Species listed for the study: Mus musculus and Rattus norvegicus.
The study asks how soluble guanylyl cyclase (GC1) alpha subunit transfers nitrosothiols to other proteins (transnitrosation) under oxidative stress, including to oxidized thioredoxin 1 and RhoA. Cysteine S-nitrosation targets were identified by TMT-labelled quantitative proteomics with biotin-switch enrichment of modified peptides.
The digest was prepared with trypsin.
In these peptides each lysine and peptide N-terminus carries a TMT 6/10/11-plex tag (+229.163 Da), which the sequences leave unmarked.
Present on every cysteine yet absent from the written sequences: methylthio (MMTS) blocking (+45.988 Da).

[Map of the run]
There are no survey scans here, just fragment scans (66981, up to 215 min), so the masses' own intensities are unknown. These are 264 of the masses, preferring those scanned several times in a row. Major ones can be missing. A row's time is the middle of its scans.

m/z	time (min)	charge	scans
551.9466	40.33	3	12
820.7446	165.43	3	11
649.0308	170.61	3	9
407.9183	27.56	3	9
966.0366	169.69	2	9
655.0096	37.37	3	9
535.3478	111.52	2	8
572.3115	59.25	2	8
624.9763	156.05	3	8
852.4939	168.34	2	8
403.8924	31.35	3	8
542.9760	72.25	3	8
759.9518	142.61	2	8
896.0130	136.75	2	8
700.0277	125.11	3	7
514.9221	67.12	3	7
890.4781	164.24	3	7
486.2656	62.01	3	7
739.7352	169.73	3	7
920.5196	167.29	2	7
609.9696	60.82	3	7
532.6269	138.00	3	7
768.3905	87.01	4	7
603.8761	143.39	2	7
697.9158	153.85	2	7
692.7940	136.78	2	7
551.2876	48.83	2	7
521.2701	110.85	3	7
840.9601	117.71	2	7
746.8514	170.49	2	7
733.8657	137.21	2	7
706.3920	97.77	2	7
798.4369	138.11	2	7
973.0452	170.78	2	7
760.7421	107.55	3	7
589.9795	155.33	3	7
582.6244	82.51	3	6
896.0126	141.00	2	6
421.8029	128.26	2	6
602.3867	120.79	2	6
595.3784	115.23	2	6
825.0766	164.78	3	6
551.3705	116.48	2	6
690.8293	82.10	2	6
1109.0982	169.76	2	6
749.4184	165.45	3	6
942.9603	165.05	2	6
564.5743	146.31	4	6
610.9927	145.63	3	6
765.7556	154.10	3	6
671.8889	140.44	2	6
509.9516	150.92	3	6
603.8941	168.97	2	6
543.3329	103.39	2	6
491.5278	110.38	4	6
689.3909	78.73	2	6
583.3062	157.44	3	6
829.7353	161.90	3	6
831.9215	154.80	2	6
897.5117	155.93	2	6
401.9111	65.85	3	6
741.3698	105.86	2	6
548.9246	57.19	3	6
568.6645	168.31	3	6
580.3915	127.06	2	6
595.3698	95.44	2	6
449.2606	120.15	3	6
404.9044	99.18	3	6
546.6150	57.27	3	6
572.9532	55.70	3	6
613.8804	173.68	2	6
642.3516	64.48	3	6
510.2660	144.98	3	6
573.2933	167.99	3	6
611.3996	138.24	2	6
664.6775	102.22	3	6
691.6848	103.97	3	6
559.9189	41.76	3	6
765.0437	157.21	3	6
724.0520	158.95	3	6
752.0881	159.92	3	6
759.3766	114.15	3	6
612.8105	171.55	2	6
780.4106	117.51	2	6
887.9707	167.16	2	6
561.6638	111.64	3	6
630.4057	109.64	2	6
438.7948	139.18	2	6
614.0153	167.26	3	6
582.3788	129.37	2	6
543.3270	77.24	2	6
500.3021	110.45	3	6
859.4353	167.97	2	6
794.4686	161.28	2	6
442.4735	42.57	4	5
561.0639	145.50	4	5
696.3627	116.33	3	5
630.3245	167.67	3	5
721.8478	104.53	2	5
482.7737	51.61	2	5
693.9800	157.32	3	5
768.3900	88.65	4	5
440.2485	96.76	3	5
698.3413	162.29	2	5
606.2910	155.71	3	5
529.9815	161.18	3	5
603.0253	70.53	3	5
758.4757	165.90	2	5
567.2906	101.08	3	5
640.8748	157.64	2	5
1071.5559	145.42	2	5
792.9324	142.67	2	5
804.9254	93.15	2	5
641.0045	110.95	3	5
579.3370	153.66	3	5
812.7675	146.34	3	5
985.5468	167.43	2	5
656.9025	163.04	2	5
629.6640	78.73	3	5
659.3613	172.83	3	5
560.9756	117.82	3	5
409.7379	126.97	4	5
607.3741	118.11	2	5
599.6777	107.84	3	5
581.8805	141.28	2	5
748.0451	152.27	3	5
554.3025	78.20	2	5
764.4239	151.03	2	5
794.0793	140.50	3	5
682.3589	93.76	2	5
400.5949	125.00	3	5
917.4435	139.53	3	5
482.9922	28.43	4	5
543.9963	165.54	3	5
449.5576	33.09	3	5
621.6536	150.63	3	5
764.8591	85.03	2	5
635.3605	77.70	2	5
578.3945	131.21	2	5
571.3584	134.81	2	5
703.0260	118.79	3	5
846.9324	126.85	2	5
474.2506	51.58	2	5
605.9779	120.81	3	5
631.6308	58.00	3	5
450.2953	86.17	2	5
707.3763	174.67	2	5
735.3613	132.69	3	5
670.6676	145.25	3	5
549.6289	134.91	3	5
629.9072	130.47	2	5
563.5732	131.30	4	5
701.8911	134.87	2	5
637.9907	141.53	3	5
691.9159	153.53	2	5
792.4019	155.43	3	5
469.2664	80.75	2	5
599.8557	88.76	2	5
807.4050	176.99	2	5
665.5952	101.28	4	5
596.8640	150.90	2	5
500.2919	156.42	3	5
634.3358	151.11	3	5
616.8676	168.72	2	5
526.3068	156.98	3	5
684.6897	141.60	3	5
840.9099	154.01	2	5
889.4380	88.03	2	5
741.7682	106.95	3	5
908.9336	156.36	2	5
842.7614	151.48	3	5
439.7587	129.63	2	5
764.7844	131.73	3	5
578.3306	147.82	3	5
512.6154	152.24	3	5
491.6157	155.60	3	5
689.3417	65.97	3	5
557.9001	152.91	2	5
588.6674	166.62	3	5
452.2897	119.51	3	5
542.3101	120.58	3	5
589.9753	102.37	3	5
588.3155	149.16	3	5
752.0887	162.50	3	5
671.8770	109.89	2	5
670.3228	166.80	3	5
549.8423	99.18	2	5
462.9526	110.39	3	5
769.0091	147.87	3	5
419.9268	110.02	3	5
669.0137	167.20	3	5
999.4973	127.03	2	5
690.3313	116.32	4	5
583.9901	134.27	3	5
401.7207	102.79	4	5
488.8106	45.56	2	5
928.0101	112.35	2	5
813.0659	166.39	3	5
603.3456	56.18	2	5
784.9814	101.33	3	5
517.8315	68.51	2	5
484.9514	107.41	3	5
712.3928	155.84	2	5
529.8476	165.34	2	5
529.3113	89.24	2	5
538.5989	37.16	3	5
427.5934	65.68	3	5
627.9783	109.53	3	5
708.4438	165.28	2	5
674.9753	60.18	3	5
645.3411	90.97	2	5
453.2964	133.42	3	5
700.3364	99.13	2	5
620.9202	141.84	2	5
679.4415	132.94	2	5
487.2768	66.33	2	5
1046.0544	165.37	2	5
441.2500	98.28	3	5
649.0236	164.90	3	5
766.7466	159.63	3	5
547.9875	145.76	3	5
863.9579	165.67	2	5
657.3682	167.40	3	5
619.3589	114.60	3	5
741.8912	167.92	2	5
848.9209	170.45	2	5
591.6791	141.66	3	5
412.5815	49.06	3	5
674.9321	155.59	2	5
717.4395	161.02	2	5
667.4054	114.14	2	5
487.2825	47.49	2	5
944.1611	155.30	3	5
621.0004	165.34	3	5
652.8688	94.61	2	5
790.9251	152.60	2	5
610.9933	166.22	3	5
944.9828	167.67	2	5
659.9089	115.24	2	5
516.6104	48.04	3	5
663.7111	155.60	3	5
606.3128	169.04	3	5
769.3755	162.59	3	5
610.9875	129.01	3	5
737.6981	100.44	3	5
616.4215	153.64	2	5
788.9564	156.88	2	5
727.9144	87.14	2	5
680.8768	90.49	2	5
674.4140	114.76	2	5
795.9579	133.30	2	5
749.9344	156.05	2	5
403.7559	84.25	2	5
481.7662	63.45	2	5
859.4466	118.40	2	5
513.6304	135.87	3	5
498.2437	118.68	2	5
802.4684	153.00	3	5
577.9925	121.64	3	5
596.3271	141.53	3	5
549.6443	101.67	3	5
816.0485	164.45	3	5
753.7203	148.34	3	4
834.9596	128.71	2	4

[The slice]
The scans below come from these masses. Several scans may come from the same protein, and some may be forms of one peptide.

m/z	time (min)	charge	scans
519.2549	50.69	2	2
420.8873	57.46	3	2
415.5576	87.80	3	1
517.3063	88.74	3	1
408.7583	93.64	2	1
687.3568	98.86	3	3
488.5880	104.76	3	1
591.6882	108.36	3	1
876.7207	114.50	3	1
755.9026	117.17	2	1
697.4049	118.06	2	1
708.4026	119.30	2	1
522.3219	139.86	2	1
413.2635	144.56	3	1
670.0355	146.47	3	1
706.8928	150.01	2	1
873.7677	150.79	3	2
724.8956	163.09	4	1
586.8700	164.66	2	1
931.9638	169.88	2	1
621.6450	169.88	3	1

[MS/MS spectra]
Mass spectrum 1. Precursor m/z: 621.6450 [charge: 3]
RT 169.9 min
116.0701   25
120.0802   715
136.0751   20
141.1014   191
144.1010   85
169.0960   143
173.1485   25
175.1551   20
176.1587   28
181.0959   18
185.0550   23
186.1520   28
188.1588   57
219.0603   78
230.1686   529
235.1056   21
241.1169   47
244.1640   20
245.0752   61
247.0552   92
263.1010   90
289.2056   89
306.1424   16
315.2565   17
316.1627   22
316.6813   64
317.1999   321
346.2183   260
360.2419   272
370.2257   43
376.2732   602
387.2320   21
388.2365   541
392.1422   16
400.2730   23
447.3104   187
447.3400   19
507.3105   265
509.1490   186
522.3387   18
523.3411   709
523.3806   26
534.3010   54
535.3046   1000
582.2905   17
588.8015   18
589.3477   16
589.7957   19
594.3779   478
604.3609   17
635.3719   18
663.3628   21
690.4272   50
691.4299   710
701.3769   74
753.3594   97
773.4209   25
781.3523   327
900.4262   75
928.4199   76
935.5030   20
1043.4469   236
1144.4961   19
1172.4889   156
Possible sequences:
#1 SAFPCFDEPAFK	99%
Source protein: Leucyl-cystinyl aminopeptidase (Lnpep, P97629, Rattus norvegicus)
Identified fragments:
120.0802  Imm-F
141.1014  internal PA-CO
169.0960  internal PA
219.0603  internal PC-CO
230.1686  intact tag
235.1056  internal FD-CO
245.0752  internal DE
247.0552  internal PC
263.1010  internal FD
289.2056  a1
316.1627  internal AFP
317.1999  b1
346.2183  y4++
360.2419  a2
370.2257  b2-H2O
376.2732  y1
388.2365  b2
392.1422  internal FDE
507.3105  a3
509.1490  internal PCFD
523.3411  y2
535.3046  b3
594.3779  y3
691.4299  y4
753.3594  a5
781.3523  b5
900.4262  a6
928.4199  b6
935.5030  y6
1043.4469  b7
1144.4961  a8
1172.4889  b8

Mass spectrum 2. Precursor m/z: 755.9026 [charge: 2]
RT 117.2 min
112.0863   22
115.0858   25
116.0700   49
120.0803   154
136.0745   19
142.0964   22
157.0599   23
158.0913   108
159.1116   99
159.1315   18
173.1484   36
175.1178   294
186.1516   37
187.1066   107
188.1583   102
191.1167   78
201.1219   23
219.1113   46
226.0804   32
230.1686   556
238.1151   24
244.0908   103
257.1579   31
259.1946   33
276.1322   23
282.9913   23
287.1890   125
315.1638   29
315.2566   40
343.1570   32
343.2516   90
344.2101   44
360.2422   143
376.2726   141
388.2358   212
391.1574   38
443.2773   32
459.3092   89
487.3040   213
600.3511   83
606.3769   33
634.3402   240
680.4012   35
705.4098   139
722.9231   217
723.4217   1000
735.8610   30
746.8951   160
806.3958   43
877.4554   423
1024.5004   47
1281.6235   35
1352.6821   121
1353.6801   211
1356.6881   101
Possible sequences:
#1 GTVFAGDVSSSVR	99%
Source protein: Adhesion G protein-coupled receptor L2 (Adgrl2, O88923, Rattus norvegicus)
Identified fragments:
112.0863  Imm-R-NH3
120.0803  Imm-F
158.0913  y1-NH3
175.1178  y1
230.1686  intact tag
244.0908  internal AGD
257.1579  y2-NH3
259.1946  a1
276.1322  internal FAG
287.1890  b1
343.1570  internal AGDV
360.2422  a2
388.2358  b2
391.1574  internal FAGD
459.3092  a3
487.3040  b3
634.3402  y6
705.4098  b5
746.8951  p-H2O++
806.3958  y8
877.4554  b7
1024.5004  y10

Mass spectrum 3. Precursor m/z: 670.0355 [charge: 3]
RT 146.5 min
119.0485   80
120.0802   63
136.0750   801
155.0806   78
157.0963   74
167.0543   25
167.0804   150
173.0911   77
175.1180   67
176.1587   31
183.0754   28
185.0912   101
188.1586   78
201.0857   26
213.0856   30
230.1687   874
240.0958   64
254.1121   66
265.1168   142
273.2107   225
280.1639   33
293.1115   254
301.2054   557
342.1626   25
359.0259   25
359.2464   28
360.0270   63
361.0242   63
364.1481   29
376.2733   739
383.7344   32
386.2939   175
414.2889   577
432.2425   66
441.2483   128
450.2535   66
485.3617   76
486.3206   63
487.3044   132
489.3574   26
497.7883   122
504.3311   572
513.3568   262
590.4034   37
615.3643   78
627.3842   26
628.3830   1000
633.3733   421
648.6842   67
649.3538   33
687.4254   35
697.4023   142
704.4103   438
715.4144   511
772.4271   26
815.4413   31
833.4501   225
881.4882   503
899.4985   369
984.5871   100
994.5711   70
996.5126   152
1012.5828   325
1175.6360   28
Possible sequences:
#1 AIVDSPSIYEAEQK	99%
Source protein: Adhesion G protein-coupled receptor L2 (Adgrl2, O88923, Rattus norvegicus)
Identified fragments:
136.0750  Imm-Y
157.0963  internal SP-CO
167.0804  internal SP-H2O
173.0911  internal EA-CO
183.0754  internal EA-H2O
185.0912  internal SP
201.0857  internal EA
230.1687  intact tag
265.1168  internal YE-CO
273.2107  a1
293.1115  internal YE
301.2054  b1
359.2464  y1-NH3
364.1481  internal YEA
376.2733  y1
386.2939  a2
414.2889  b2
485.3617  a3
486.3206  y2-H2O
487.3044  y2-NH3
504.3311  y2
513.3568  b3
615.3643  y3-H2O
628.3830  b4
633.3733  y3
697.4023  b5-H2O
704.4103  y4
715.4144  b5
815.4413  y5-H2O
833.4501  y5
881.4882  b7-H2O
899.4985  b7
984.5871  a8
994.5711  b8-H2O
996.5126  y6
1012.5828  b8
1175.6360  b9

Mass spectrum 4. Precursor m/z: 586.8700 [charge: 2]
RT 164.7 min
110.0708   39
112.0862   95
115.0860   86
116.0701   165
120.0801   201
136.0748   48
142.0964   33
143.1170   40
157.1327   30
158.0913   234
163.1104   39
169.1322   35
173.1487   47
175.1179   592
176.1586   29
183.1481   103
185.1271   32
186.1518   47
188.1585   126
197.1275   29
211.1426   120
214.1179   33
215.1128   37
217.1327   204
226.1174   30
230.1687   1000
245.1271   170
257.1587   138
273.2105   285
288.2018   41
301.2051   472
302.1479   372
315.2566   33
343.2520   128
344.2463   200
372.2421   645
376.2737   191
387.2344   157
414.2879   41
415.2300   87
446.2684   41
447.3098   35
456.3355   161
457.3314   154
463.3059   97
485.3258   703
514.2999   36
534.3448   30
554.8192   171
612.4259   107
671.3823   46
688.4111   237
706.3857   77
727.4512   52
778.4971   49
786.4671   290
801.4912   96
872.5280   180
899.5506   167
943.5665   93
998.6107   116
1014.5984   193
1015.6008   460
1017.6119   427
Possible sequences:
#1 AALPFGLVR	99%
Source protein: Adhesion G protein-coupled receptor L2 (Adgrl2, O88923, Rattus norvegicus)
Identified fragments:
112.0862  Imm-R-NH3
120.0801  Imm-F
157.1327  internal AL-CO
158.0913  y1-NH3
175.1179  y1
183.1481  internal LP-CO
185.1271  internal AL
211.1426  internal LP
217.1327  internal PF-CO
230.1687  intact tag
245.1271  internal PF
257.1587  y2-NH3
273.2105  a1
301.2051  b1
302.1479  internal PFG
344.2463  a2
372.2421  b2
415.2300  internal LPFG
457.3314  a3
485.3258  b3
514.2999  internal PFGLV
671.3823  y6-NH3
688.4111  y6
786.4671  b6
801.4912  y7
872.5280  y8
899.5506  b7
998.6107  b8

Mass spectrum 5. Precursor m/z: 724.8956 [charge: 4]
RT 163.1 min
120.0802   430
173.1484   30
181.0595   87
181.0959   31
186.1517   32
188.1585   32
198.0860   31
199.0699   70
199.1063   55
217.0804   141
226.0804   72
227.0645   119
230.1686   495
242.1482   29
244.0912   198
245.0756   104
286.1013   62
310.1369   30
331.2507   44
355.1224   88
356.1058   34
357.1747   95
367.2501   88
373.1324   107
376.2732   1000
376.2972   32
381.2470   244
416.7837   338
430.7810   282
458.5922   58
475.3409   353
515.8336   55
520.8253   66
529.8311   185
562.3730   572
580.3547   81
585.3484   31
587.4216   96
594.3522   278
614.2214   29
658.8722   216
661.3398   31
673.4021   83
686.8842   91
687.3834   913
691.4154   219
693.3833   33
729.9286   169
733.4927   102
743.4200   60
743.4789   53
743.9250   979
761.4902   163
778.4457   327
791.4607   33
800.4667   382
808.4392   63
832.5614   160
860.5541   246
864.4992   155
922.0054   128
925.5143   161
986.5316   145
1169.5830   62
Possible sequences:
#1 KSSVPTEEGLIQDEFSESVK	99%
Source protein: Leucyl-cystinyl aminopeptidase (Lnpep, P97629, Rattus norvegicus)
Identified fragments:
120.0802  Imm-F
181.0959  internal PT-H2O
199.0699  internal SE-H2O
199.1063  internal PT
217.0804  internal SE
227.0645  internal DE-H2O
230.1686  intact tag
242.1482  internal IQ
244.0912  internal QD
245.0756  internal DE
355.1224  internal QDE-H2O
357.1747  internal IQD
373.1324  internal QDE
376.2732  y1
381.2470  b3++
430.7810  b4++
475.3409  y2
520.8253  b6-H2O++
529.8311  b6++
562.3730  y3
585.3484  b7-H2O++
587.4216  b1
594.3522  b7++
658.8722  b8++
673.4021  y4-H2O
687.3834  b9++
691.4154  y4
733.4927  a3
743.4789  b3-H2O
743.9250  b10++
761.4902  b3
778.4457  y5
791.4607  b11-H2O++
800.4667  b11++
832.5614  a4
860.5541  b4
864.4992  b12++
922.0054  b13++
925.5143  y6
986.5316  b14++
1169.5830  y8

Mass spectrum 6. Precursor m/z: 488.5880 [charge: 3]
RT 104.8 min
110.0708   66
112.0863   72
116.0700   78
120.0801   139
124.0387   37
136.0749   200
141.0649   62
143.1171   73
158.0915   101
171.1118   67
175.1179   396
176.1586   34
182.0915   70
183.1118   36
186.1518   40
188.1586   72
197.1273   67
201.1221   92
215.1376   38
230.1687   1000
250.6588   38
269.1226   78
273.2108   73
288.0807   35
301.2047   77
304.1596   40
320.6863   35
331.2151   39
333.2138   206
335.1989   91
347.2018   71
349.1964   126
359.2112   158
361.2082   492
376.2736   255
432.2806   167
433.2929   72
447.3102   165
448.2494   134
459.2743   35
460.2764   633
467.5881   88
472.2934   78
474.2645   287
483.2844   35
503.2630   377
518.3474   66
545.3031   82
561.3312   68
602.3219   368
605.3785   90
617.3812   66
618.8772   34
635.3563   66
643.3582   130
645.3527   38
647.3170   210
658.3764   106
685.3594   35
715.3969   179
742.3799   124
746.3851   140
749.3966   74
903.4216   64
Possible sequences:
#1 MVPTGM(ox)GAGLER	90%
Source protein: Heterogeneous nuclear ribonucleoprotein M (Hnrnpm, Q62826, Rattus norvegicus)
Identified fragments:
112.0863  Imm-R-NH3
158.0915  y1-NH3
175.1179  y1
230.1687  intact tag
304.1596  y2
333.2138  a1
361.2082  b1
432.2806  a2
460.2764  b2
474.2645  y4
545.3031  y5
602.3219  y6
658.3764  b4
685.3594  y7-CH4SO
715.3969  b5
742.3799  y8-CH4SO
Likely interfering peptide: ASDLDGDLTATR, 3+, precursor 488.59. Ions: y3 347.2018, y4 448.2494, b3 503.2630, y5 561.3312, b7 903.4216

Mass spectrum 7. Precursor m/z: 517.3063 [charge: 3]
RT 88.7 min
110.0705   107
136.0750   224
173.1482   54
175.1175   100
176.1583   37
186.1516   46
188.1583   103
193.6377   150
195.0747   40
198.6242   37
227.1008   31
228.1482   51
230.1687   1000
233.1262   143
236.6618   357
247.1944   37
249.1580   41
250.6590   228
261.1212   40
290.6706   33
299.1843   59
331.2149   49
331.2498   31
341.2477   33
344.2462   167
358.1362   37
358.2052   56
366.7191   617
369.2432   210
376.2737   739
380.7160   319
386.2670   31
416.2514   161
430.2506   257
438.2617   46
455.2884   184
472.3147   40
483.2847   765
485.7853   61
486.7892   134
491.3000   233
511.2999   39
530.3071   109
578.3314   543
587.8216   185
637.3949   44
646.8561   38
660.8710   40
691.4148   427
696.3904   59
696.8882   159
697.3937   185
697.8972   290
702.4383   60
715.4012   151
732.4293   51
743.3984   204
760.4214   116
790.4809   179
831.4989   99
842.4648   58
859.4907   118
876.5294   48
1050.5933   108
Possible sequences:
#1 RNPYVLSDK	99%
Source protein: Leucyl-cystinyl aminopeptidase (Lnpep, P97629, Rattus norvegicus)
Identified fragments:
136.0750  Imm-Y
193.6377  b1++
230.1687  intact tag
233.1262  internal PY-CO
250.6590  b2++
261.1212  internal PY
290.6706  b3-NH3++
299.1843  b3++
376.2737  y1
380.7160  b4++
386.2670  b1
430.2506  b5++
472.3147  a2
483.2847  b2-NH3
486.7892  b6++
491.3000  y2
511.2999  p-H2O+++
530.3071  b7++
578.3314  y3
587.8216  b8++
691.4148  y4
732.4293  a4
743.3984  b4-NH3
760.4214  b4
790.4809  y5
831.4989  a5
842.4648  b5-NH3
859.4907  b5
1050.5933  y7

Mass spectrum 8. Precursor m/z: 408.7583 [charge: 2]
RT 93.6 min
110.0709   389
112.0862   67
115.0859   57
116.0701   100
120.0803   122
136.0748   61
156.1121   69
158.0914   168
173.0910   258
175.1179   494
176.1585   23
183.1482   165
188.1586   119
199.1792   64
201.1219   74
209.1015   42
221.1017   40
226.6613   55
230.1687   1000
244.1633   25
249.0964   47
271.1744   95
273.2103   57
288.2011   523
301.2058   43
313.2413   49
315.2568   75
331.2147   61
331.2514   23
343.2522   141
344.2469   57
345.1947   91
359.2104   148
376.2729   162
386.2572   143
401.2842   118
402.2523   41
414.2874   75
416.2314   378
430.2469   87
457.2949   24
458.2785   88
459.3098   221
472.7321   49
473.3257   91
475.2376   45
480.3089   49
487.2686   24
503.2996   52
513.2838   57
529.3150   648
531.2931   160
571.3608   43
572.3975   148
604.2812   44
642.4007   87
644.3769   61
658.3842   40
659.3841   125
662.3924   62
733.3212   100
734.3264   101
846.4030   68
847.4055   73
Possible sequences: no confident match

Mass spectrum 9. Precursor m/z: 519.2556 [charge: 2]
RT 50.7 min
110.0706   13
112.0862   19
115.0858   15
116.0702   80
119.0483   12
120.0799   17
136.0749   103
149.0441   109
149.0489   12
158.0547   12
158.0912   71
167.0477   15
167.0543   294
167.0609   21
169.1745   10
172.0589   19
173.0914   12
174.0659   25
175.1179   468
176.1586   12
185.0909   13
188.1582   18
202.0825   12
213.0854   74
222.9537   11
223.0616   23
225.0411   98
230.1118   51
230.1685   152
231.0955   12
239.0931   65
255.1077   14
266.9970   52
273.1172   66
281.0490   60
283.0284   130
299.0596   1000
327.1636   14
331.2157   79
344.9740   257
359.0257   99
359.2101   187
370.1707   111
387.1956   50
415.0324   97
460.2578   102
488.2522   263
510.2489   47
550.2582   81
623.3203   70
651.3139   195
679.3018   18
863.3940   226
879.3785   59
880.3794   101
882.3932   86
Possible sequences:
#1 EEGGSSSR	80%
Source protein: Testis-expressed protein 9 (Tex9, Q9D845, Mus musculus), if the peptide is right
Identified fragments:
112.0862  Imm-R-NH3
158.0912  y1-NH3
175.1179  y1
202.0825  internal GGS
230.1685  intact tag
331.2157  a1
359.2101  b1
460.2578  a2
488.2522  b2
510.2489  p-H2O++
550.2582  y6
679.3018  y7
863.3940  b7

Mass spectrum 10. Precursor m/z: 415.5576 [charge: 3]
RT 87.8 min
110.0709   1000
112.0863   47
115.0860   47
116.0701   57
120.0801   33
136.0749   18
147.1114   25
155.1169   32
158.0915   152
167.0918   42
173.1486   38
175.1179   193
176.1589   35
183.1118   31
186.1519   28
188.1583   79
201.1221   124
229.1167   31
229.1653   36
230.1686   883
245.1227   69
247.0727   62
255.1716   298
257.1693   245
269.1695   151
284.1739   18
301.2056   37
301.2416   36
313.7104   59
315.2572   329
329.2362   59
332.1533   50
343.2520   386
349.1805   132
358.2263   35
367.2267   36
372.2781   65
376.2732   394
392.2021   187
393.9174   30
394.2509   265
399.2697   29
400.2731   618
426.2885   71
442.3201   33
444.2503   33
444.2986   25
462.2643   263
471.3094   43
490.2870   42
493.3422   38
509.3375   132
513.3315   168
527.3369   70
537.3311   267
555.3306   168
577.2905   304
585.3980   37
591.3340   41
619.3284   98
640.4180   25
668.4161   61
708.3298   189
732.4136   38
Possible sequences:
#1 LGHMDLSSR	99%
Source protein: Leucyl-cystinyl aminopeptidase (Lnpep, P97629, Rattus norvegicus)
Identified fragments:
110.0709  Imm-H
112.0863  Imm-R-NH3
158.0915  y1-NH3
175.1179  y1
183.1118  internal LS-H2O
201.1221  internal LS
229.1167  internal DL
230.1686  intact tag
245.1227  y2-NH3
247.0727  internal MD
269.1695  b3++
315.2572  a1
332.1533  y3-NH3
343.2520  b1
349.1805  y3
372.2781  a2
392.2021  b5++
400.2731  b2
444.2503  y4-H2O
462.2643  y4
509.3375  a3
537.3311  b3
577.2905  y5
708.3298  y6

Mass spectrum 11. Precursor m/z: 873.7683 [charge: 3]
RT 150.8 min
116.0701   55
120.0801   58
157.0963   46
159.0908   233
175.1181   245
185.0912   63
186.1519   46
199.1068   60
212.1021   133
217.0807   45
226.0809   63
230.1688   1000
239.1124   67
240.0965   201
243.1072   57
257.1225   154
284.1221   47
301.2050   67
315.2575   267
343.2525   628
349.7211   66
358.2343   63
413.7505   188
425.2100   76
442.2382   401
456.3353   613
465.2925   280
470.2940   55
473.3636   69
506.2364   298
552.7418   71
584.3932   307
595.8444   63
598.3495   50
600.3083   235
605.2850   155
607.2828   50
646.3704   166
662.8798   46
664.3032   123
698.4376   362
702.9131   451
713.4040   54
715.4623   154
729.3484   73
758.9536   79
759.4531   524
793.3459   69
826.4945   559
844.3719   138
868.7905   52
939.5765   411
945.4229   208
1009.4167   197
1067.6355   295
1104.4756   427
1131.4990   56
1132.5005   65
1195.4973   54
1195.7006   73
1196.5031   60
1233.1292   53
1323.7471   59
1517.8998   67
Possible sequences:
#1 LLQNQIQQQTWTDEGTPSM(ox)R	99%
Source protein: Leucyl-cystinyl aminopeptidase (Lnpep, P97629, Rattus norvegicus)
Identified fragments:
157.0963  internal PS-CO
159.0908  Imm-W
175.1181  y1
185.0912  internal PS
199.1068  internal TP
217.0807  internal TD
230.1688  intact tag
243.1072  internal QN
257.1225  internal QQ
315.2575  a1
343.2525  b1
442.2382  y4-CH4SO
456.3353  b2
506.2364  y4
584.3932  b3
600.3083  y6-CH4SO
607.2828  y5
664.3032  y6
698.4376  b4
729.3484  y7-CH4SO
793.3459  y7
826.4945  b5
844.3719  y8-CH4SO
939.5765  b6
945.4229  y9-CH4SO
1009.4167  y9
1067.6355  b7
1131.4990  y10-CH4SO
1132.5005  y10-CH4SO isotope
1195.4973  y10
1195.7006  b8
1196.5031  y10 isotope
1323.7471  b9

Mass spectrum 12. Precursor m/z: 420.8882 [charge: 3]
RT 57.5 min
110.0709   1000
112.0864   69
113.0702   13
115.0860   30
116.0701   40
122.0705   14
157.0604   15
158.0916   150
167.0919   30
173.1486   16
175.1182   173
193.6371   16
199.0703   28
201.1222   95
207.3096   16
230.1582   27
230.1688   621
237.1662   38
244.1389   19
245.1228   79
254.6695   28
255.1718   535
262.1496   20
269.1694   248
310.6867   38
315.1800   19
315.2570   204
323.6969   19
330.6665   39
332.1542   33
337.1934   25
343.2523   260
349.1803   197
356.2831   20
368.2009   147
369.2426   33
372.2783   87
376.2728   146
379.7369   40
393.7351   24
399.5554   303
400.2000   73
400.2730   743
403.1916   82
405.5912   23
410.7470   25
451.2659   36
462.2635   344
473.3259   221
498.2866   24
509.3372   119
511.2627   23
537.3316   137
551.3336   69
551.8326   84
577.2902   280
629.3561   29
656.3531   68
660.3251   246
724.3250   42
Compared with scan 10, this peptide measures about 15.99 Da heavier. Recurring here: scan 10's b1, b2, b3, b3++, y1, y3, y4 and y5. Shifted by that mass, divided by the ion's charge: scan 10's b5++ to 400.2000, y6 to 724.3250.
Possible sequences:
#1 LGHM(ox)DLSSR	99%
Source protein: Leucyl-cystinyl aminopeptidase (Lnpep, P97629, Rattus norvegicus)
Identified fragments:
110.0709  Imm-H
112.0864  Imm-R-NH3
158.0916  y1-NH3
175.1182  y1
201.1222  internal LS
230.1688  intact tag
244.1389  y2-H2O
245.1228  y2-NH3
262.1496  y2
269.1694  b3++
315.2570  a1
332.1542  y3-NH3
343.2523  b1
349.1803  y3
372.2783  a2
399.5554  p-CH4SO+++
400.2000  b5++
400.2730  b2
462.2635  y4
509.3372  a3
537.3316  b3
577.2902  y5
660.3251  y6-CH4SO
724.3250  y6

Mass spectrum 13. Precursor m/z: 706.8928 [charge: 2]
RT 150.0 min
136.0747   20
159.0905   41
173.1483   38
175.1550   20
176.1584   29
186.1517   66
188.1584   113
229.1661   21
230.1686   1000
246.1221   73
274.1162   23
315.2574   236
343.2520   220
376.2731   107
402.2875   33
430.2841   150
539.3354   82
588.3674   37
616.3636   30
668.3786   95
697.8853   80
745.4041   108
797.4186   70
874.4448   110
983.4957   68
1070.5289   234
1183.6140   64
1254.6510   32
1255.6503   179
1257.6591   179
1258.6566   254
Possible sequences:
#1 ISWEEYK	99%
Source protein: Reticulocalbin-1 (Rcn1, Q05186, Mus musculus)
Identified fragments:
136.0747  Imm-Y
159.0905  Imm-W
230.1686  intact tag
246.1221  internal SW-CO
274.1162  internal SW
315.2574  a1
343.2520  b1
376.2731  y1
402.2875  a2
430.2841  b2
539.3354  y2
588.3674  a3
616.3636  b3
668.3786  y3
697.8853  p-H2O++
745.4041  b4
797.4186  y4
874.4448  b5
983.4957  y5
1070.5289  y6

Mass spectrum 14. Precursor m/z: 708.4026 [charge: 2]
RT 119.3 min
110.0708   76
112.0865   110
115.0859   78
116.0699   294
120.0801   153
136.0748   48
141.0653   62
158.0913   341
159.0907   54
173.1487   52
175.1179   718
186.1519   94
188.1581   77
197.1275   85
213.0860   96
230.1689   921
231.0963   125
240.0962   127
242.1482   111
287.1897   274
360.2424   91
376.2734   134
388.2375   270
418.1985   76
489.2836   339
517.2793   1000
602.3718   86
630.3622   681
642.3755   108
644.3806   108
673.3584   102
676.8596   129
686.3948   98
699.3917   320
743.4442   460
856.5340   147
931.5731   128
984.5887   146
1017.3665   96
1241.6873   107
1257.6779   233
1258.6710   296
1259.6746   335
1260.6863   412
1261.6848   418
Possible sequences:
#1 GTELLLQQER	99%
Source protein: Leucyl-cystinyl aminopeptidase (Lnpep, P97629, Rattus norvegicus)
Identified fragments:
112.0865  Imm-R-NH3
158.0913  y1-NH3
175.1179  y1
213.0860  internal TE-H2O
230.1689  intact tag
231.0963  internal TE
242.1482  internal LQ
287.1897  b1
360.2424  a2
388.2375  b2
489.2836  a3
517.2793  b3
602.3718  a4
630.3622  b4
673.3584  y5
699.3917  p-H2O++
743.4442  b5
856.5340  b6
984.5887  b7
1241.6873  b9

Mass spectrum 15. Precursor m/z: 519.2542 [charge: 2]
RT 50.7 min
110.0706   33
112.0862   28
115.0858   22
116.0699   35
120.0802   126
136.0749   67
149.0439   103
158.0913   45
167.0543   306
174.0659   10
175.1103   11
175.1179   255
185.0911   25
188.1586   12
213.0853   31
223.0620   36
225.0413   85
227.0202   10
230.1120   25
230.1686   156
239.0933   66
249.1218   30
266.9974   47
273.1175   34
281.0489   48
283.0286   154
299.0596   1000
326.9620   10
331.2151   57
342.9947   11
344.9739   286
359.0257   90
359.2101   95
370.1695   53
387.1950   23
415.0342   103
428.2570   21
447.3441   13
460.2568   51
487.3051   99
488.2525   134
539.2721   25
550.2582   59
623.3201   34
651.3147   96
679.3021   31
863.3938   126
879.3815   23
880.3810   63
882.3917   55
Possible sequences:
#1 EEGGSSSR	85%
Source protein: Testis-expressed protein 9 (Tex9, Q9D845, Mus musculus)
Identified fragments:
112.0862  Imm-R-NH3
158.0913  y1-NH3
175.1179  y1
230.1686  intact tag
331.2151  a1
359.2101  b1
460.2568  a2
488.2525  b2
550.2582  y6
679.3021  y7
863.3938  b7

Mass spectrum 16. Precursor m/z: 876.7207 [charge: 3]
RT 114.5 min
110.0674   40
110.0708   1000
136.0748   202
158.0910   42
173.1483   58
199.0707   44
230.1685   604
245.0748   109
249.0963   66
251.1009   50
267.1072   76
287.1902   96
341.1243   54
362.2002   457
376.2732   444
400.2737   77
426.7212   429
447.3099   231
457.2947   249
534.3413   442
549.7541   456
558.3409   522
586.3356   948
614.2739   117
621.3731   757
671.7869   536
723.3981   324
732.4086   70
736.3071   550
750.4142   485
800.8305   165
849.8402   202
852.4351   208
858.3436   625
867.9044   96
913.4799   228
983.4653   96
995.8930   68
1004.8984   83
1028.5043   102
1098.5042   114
Possible sequences:
#1 GLGEHEMDEDEEDYESSAK	99%
Source protein: Leucyl-cystinyl aminopeptidase (Lnpep, P97629, Rattus norvegicus)
Identified fragments:
110.0708  Imm-H
136.0748  Imm-Y
230.1685  intact tag
245.0748  internal DE
249.0963  internal EH-H2O
267.1072  internal EH
287.1902  b1
362.2002  b5++
376.2732  y1
400.2737  b2
426.7212  b6++
447.3099  y2
457.2947  b3
534.3413  y3
549.7541  b8++
558.3409  a4
586.3356  b4
614.2739  b9++
621.3731  y4
671.7869  b10++
723.3981  b5
732.4086  y5-H2O
736.3071  b11++
750.4142  y5
800.8305  b12++
852.4351  b6
858.3436  b13++
913.4799  y6
1028.5043  y7
1098.5042  b8

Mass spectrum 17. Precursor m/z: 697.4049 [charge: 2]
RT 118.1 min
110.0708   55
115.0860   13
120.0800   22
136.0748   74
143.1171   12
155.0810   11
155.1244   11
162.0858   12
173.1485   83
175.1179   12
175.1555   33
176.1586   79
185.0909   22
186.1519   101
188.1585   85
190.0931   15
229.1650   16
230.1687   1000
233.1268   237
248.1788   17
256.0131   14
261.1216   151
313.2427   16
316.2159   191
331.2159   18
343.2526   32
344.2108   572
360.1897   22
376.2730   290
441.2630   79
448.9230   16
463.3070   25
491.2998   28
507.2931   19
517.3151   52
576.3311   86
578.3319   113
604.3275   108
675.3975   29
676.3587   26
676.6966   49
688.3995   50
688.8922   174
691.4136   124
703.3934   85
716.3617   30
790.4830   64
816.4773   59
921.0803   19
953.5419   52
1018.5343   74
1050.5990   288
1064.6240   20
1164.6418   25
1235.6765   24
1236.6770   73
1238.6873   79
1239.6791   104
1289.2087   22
Relative to scan 7, the neutral mass is about 156.10 Da lighter. Recurring here: that scan's y1, y2, y3, y4, y5 and y7. Shifted by that mass: that scan's b4 to 604.3275 (b3 here), b5 to 703.3934 (b4 here).
Possible sequences:
#1 NPYVLSDK	99%
Source protein: Leucyl-cystinyl aminopeptidase (Lnpep, P97629, Rattus norvegicus)
Identified fragments:
136.0748  Imm-Y
230.1687  intact tag
233.1268  internal PY-CO
261.1216  internal PY
316.2159  a1
344.2108  b1
360.1897  internal PYV
376.2730  y1
441.2630  b2
491.2998  y2
576.3311  a3
578.3319  y3
604.3275  b3
675.3975  a4
688.3995  p-H2O++
688.8922  p-NH3++
691.4136  y4
703.3934  b4
790.4830  y5
816.4773  b5
953.5419  y6
1018.5343  b7
1050.5990  y7

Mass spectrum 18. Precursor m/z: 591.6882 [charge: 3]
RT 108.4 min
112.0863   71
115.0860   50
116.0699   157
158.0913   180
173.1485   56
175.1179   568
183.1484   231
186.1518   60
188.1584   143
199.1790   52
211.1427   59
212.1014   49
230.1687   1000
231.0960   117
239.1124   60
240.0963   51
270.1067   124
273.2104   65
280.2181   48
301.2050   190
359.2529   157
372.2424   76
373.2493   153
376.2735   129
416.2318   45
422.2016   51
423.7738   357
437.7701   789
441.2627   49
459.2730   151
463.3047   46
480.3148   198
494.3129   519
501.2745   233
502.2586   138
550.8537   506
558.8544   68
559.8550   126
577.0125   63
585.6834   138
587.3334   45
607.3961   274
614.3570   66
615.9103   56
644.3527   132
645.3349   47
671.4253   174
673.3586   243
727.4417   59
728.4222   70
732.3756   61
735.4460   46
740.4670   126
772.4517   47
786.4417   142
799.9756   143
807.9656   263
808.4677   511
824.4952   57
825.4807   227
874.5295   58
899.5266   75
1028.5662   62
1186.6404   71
Relative to scan 14, the neutral mass is about 357.25 Da heavier. Recurring here: scan 14's y1 and y5. Moved by the same mass: scan 14's b3 to 874.5295 (b4 here).
Possible sequences:
#1 KGTELLLQQER	99%
Source protein: Leucyl-cystinyl aminopeptidase (Lnpep, P97629, Rattus norvegicus)
Identified fragments:
112.0863  Imm-R-NH3
158.0913  y1-NH3
175.1179  y1
230.1687  intact tag
231.0960  internal TE
373.2493  b3++
437.7701  b4++
441.2627  y7-H2O++
494.3129  b5++
550.8537  b6++
585.6834  p-H2O+++
607.3961  b7++
671.4253  b8++
673.3586  y5
786.4417  y6
799.9756  b10++
874.5295  b4
899.5266  y7
1028.5662  y8
1186.6404  y10

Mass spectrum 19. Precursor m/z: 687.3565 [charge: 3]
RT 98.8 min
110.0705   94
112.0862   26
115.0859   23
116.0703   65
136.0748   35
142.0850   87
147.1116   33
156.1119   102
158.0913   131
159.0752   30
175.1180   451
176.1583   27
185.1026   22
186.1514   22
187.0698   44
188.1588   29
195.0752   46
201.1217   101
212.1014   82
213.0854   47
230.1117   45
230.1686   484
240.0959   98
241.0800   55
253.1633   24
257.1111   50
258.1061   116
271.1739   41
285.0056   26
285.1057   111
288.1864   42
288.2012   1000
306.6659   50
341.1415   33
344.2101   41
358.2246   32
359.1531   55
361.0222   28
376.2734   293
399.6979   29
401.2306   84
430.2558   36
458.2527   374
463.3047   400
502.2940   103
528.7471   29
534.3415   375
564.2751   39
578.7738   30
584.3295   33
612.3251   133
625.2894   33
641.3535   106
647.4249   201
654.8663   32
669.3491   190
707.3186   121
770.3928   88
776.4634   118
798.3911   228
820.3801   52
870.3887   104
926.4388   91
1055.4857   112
Possible sequences:
#1 GGGGPGGEQETQELASK	99%
Source protein: Transcriptional regulator protein Pur-beta (Purb, Q68A21, Rattus norvegicus)
Identified fragments:
212.1014  internal GGP
230.1686  intact tag
341.1415  internal PGGE
344.2101  b2
359.1531  internal QET
376.2734  y1
401.2306  b3
430.2558  a4
458.2527  b4
463.3047  y2
534.3415  y3
584.3295  a6
612.3251  b6
641.3535  a7
647.4249  y4
669.3491  b7
770.3928  a8
776.4634  y5
798.3911  b8
926.4388  b9
1055.4857  b10

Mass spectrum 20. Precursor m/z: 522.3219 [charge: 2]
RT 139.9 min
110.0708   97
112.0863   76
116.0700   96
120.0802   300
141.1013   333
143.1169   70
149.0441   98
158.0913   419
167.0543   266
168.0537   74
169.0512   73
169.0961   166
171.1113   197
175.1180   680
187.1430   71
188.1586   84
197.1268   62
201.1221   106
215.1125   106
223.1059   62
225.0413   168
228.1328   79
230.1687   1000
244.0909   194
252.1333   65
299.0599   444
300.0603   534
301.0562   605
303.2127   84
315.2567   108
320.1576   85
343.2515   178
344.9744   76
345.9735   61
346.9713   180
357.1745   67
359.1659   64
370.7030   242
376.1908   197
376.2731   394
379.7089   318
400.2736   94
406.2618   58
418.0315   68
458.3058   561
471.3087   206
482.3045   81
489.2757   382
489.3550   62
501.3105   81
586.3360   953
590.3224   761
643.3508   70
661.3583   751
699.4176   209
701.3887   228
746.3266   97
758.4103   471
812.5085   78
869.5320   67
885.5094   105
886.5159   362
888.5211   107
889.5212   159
Possible sequences:
#1 LGADLLGR	90%
#2 LGADILGR	10%
Leucine and isoleucine cannot be told apart here.
Source protein: Adhesion G protein-coupled receptor L2 (Adgrl2, O88923, Rattus norvegicus)
Identified fragments, assuming the first:
112.0863  Imm-R-NH3
158.0913  y1-NH3
175.1180  y1
215.1125  y2-NH3
230.1687  intact tag
244.0909  internal GAD
315.2567  a1
343.2515  b1
357.1745  internal GADL
400.2736  b2
458.3058  y4
471.3087  b3
586.3360  b4
699.4176  b5
701.3887  y7
812.5085  b6
869.5320  b7

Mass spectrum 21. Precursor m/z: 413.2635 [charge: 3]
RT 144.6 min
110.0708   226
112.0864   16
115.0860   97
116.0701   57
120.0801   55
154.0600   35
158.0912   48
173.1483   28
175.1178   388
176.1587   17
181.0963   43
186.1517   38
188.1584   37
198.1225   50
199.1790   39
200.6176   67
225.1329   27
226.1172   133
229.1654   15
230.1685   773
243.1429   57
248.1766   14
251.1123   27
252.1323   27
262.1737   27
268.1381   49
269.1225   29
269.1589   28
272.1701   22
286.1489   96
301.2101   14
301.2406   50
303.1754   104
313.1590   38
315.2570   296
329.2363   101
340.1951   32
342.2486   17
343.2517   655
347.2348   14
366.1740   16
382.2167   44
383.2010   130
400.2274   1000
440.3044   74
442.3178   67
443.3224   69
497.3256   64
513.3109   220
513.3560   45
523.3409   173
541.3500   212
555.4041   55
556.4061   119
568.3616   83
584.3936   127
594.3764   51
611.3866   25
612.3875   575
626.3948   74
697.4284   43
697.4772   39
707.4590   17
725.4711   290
Possible sequences:
#1 LPTAIIPQR	99%
Source protein: Leucyl-cystinyl aminopeptidase (Lnpep, P97629, Rattus norvegicus)
Identified fragments:
112.0864  Imm-R-NH3
158.0912  y1-NH3
175.1178  y1
198.1225  internal PQ-CO
200.6176  y3++
226.1172  internal PQ
230.1685  intact tag
286.1489  y2-NH3
303.1754  y2
315.2570  a1
343.2517  b1
382.2167  y3-H2O
383.2010  y3-NH3
400.2274  y3
440.3044  b2
513.3109  y4
513.3560  a3
523.3409  b3-H2O
541.3500  b3
584.3936  a4
594.3764  b4-H2O
612.3875  b4
626.3948  y5
697.4284  y6
697.4772  a5
707.4590  b5-H2O
725.4711  b5

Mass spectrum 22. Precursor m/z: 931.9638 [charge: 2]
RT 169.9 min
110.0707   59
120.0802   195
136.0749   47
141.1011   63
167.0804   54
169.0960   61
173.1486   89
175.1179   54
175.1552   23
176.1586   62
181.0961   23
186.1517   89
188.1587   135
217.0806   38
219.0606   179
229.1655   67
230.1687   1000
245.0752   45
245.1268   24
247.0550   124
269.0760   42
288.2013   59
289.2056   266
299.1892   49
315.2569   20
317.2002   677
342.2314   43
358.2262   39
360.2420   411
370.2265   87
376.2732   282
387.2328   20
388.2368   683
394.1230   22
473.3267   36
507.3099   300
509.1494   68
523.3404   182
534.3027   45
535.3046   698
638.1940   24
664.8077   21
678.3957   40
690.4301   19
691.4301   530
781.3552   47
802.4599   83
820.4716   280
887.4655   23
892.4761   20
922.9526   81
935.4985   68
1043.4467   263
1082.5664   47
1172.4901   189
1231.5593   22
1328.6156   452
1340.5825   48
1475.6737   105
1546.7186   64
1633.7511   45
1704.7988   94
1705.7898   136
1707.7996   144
Same neutral mass as scan 1, at another charge and at about the same time. Recurring here: scan 1's b3, b5, b7, b8, y1, y2, y4 and y6.
Possible sequences:
#1 SAFPCFDEPAFK	99%
Source protein: Leucyl-cystinyl aminopeptidase (Lnpep, P97629, Rattus norvegicus)
Identified fragments:
120.0802  Imm-F
141.1011  internal PA-CO
169.0960  internal PA
217.0806  internal DE-CO
219.0606  internal PC-CO
230.1687  intact tag
245.0752  internal DE
245.1268  internal FP
247.0550  internal PC
289.2056  a1
317.2002  b1
360.2420  a2
370.2265  b2-H2O
376.2732  y1
388.2368  b2
394.1230  internal FPC
507.3099  a3
509.1494  internal PCFD
523.3404  y2
535.3046  b3
638.1940  internal PCFDE
664.8077  y9++
691.4301  y4
781.3552  b5
802.4599  y5-H2O
820.4716  y5
922.9526  p-H2O++
935.4985  y6
1043.4467  b7
1082.5664  y7
1172.4901  b8
1231.5593  y8
1328.6156  y9
1340.5825  b10
1475.6737  y10
1546.7186  y11

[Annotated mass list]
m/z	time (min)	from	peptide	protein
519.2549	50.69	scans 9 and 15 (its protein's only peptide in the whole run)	EEGGSSSR	Tex9 (rests on one peptide)
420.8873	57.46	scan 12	LGHM(ox)DLSSR	Lnpep
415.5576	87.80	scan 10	LGHMDLSSR	Lnpep
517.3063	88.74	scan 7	RNPYVLSDK	Lnpep
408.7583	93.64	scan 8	unknown	-
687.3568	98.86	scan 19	GGGGPGGEQETQELASK	Purb
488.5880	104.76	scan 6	MVPTGM(ox)GAGLER	Hnrnpm
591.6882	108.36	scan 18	KGTELLLQQER	Lnpep
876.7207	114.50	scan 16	GLGEHEMDEDEEDYESSAK	Lnpep
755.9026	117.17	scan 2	GTVFAGDVSSSVR	Adgrl2
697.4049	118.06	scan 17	NPYVLSDK	Lnpep
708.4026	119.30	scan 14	GTELLLQQER	Lnpep
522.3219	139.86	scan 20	LGADLLGR	Adgrl2
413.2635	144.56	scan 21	LPTAIIPQR	Lnpep
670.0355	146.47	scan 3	AIVDSPSIYEAEQK	Adgrl2
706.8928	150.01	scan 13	ISWEEYK	Rcn1
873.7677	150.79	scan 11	LLQNQIQQQTWTDEGTPSM(ox)R	Lnpep
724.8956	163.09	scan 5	KSSVPTEEGLIQDEFSESVK	Lnpep
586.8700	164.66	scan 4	AALPFGLVR	Adgrl2
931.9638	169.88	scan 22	SAFPCFDEPAFK	Lnpep
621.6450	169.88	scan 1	SAFPCFDEPAFK	Lnpep

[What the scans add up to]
- Scans 1, 5, 7, 10, 11, 12, 14, 16, 17, 18, 21 and 22: 10 peptides of Leucyl-cystinyl aminopeptidase (Lnpep, P97629, Rattus norvegicus). These scans cover residues 57-75, 168-176, 301-312, 334-353, 624-634, 718-726, 782-790 and 798-817 of its 1025 residues.
- Scans 2, 3, 4 and 20: 4 peptides of Adhesion G protein-coupled receptor L2 (Adgrl2, O88923, Rattus norvegicus). These scans cover residues 29-37, 146-159, 556-568 and 740-747 of its 1487 residues.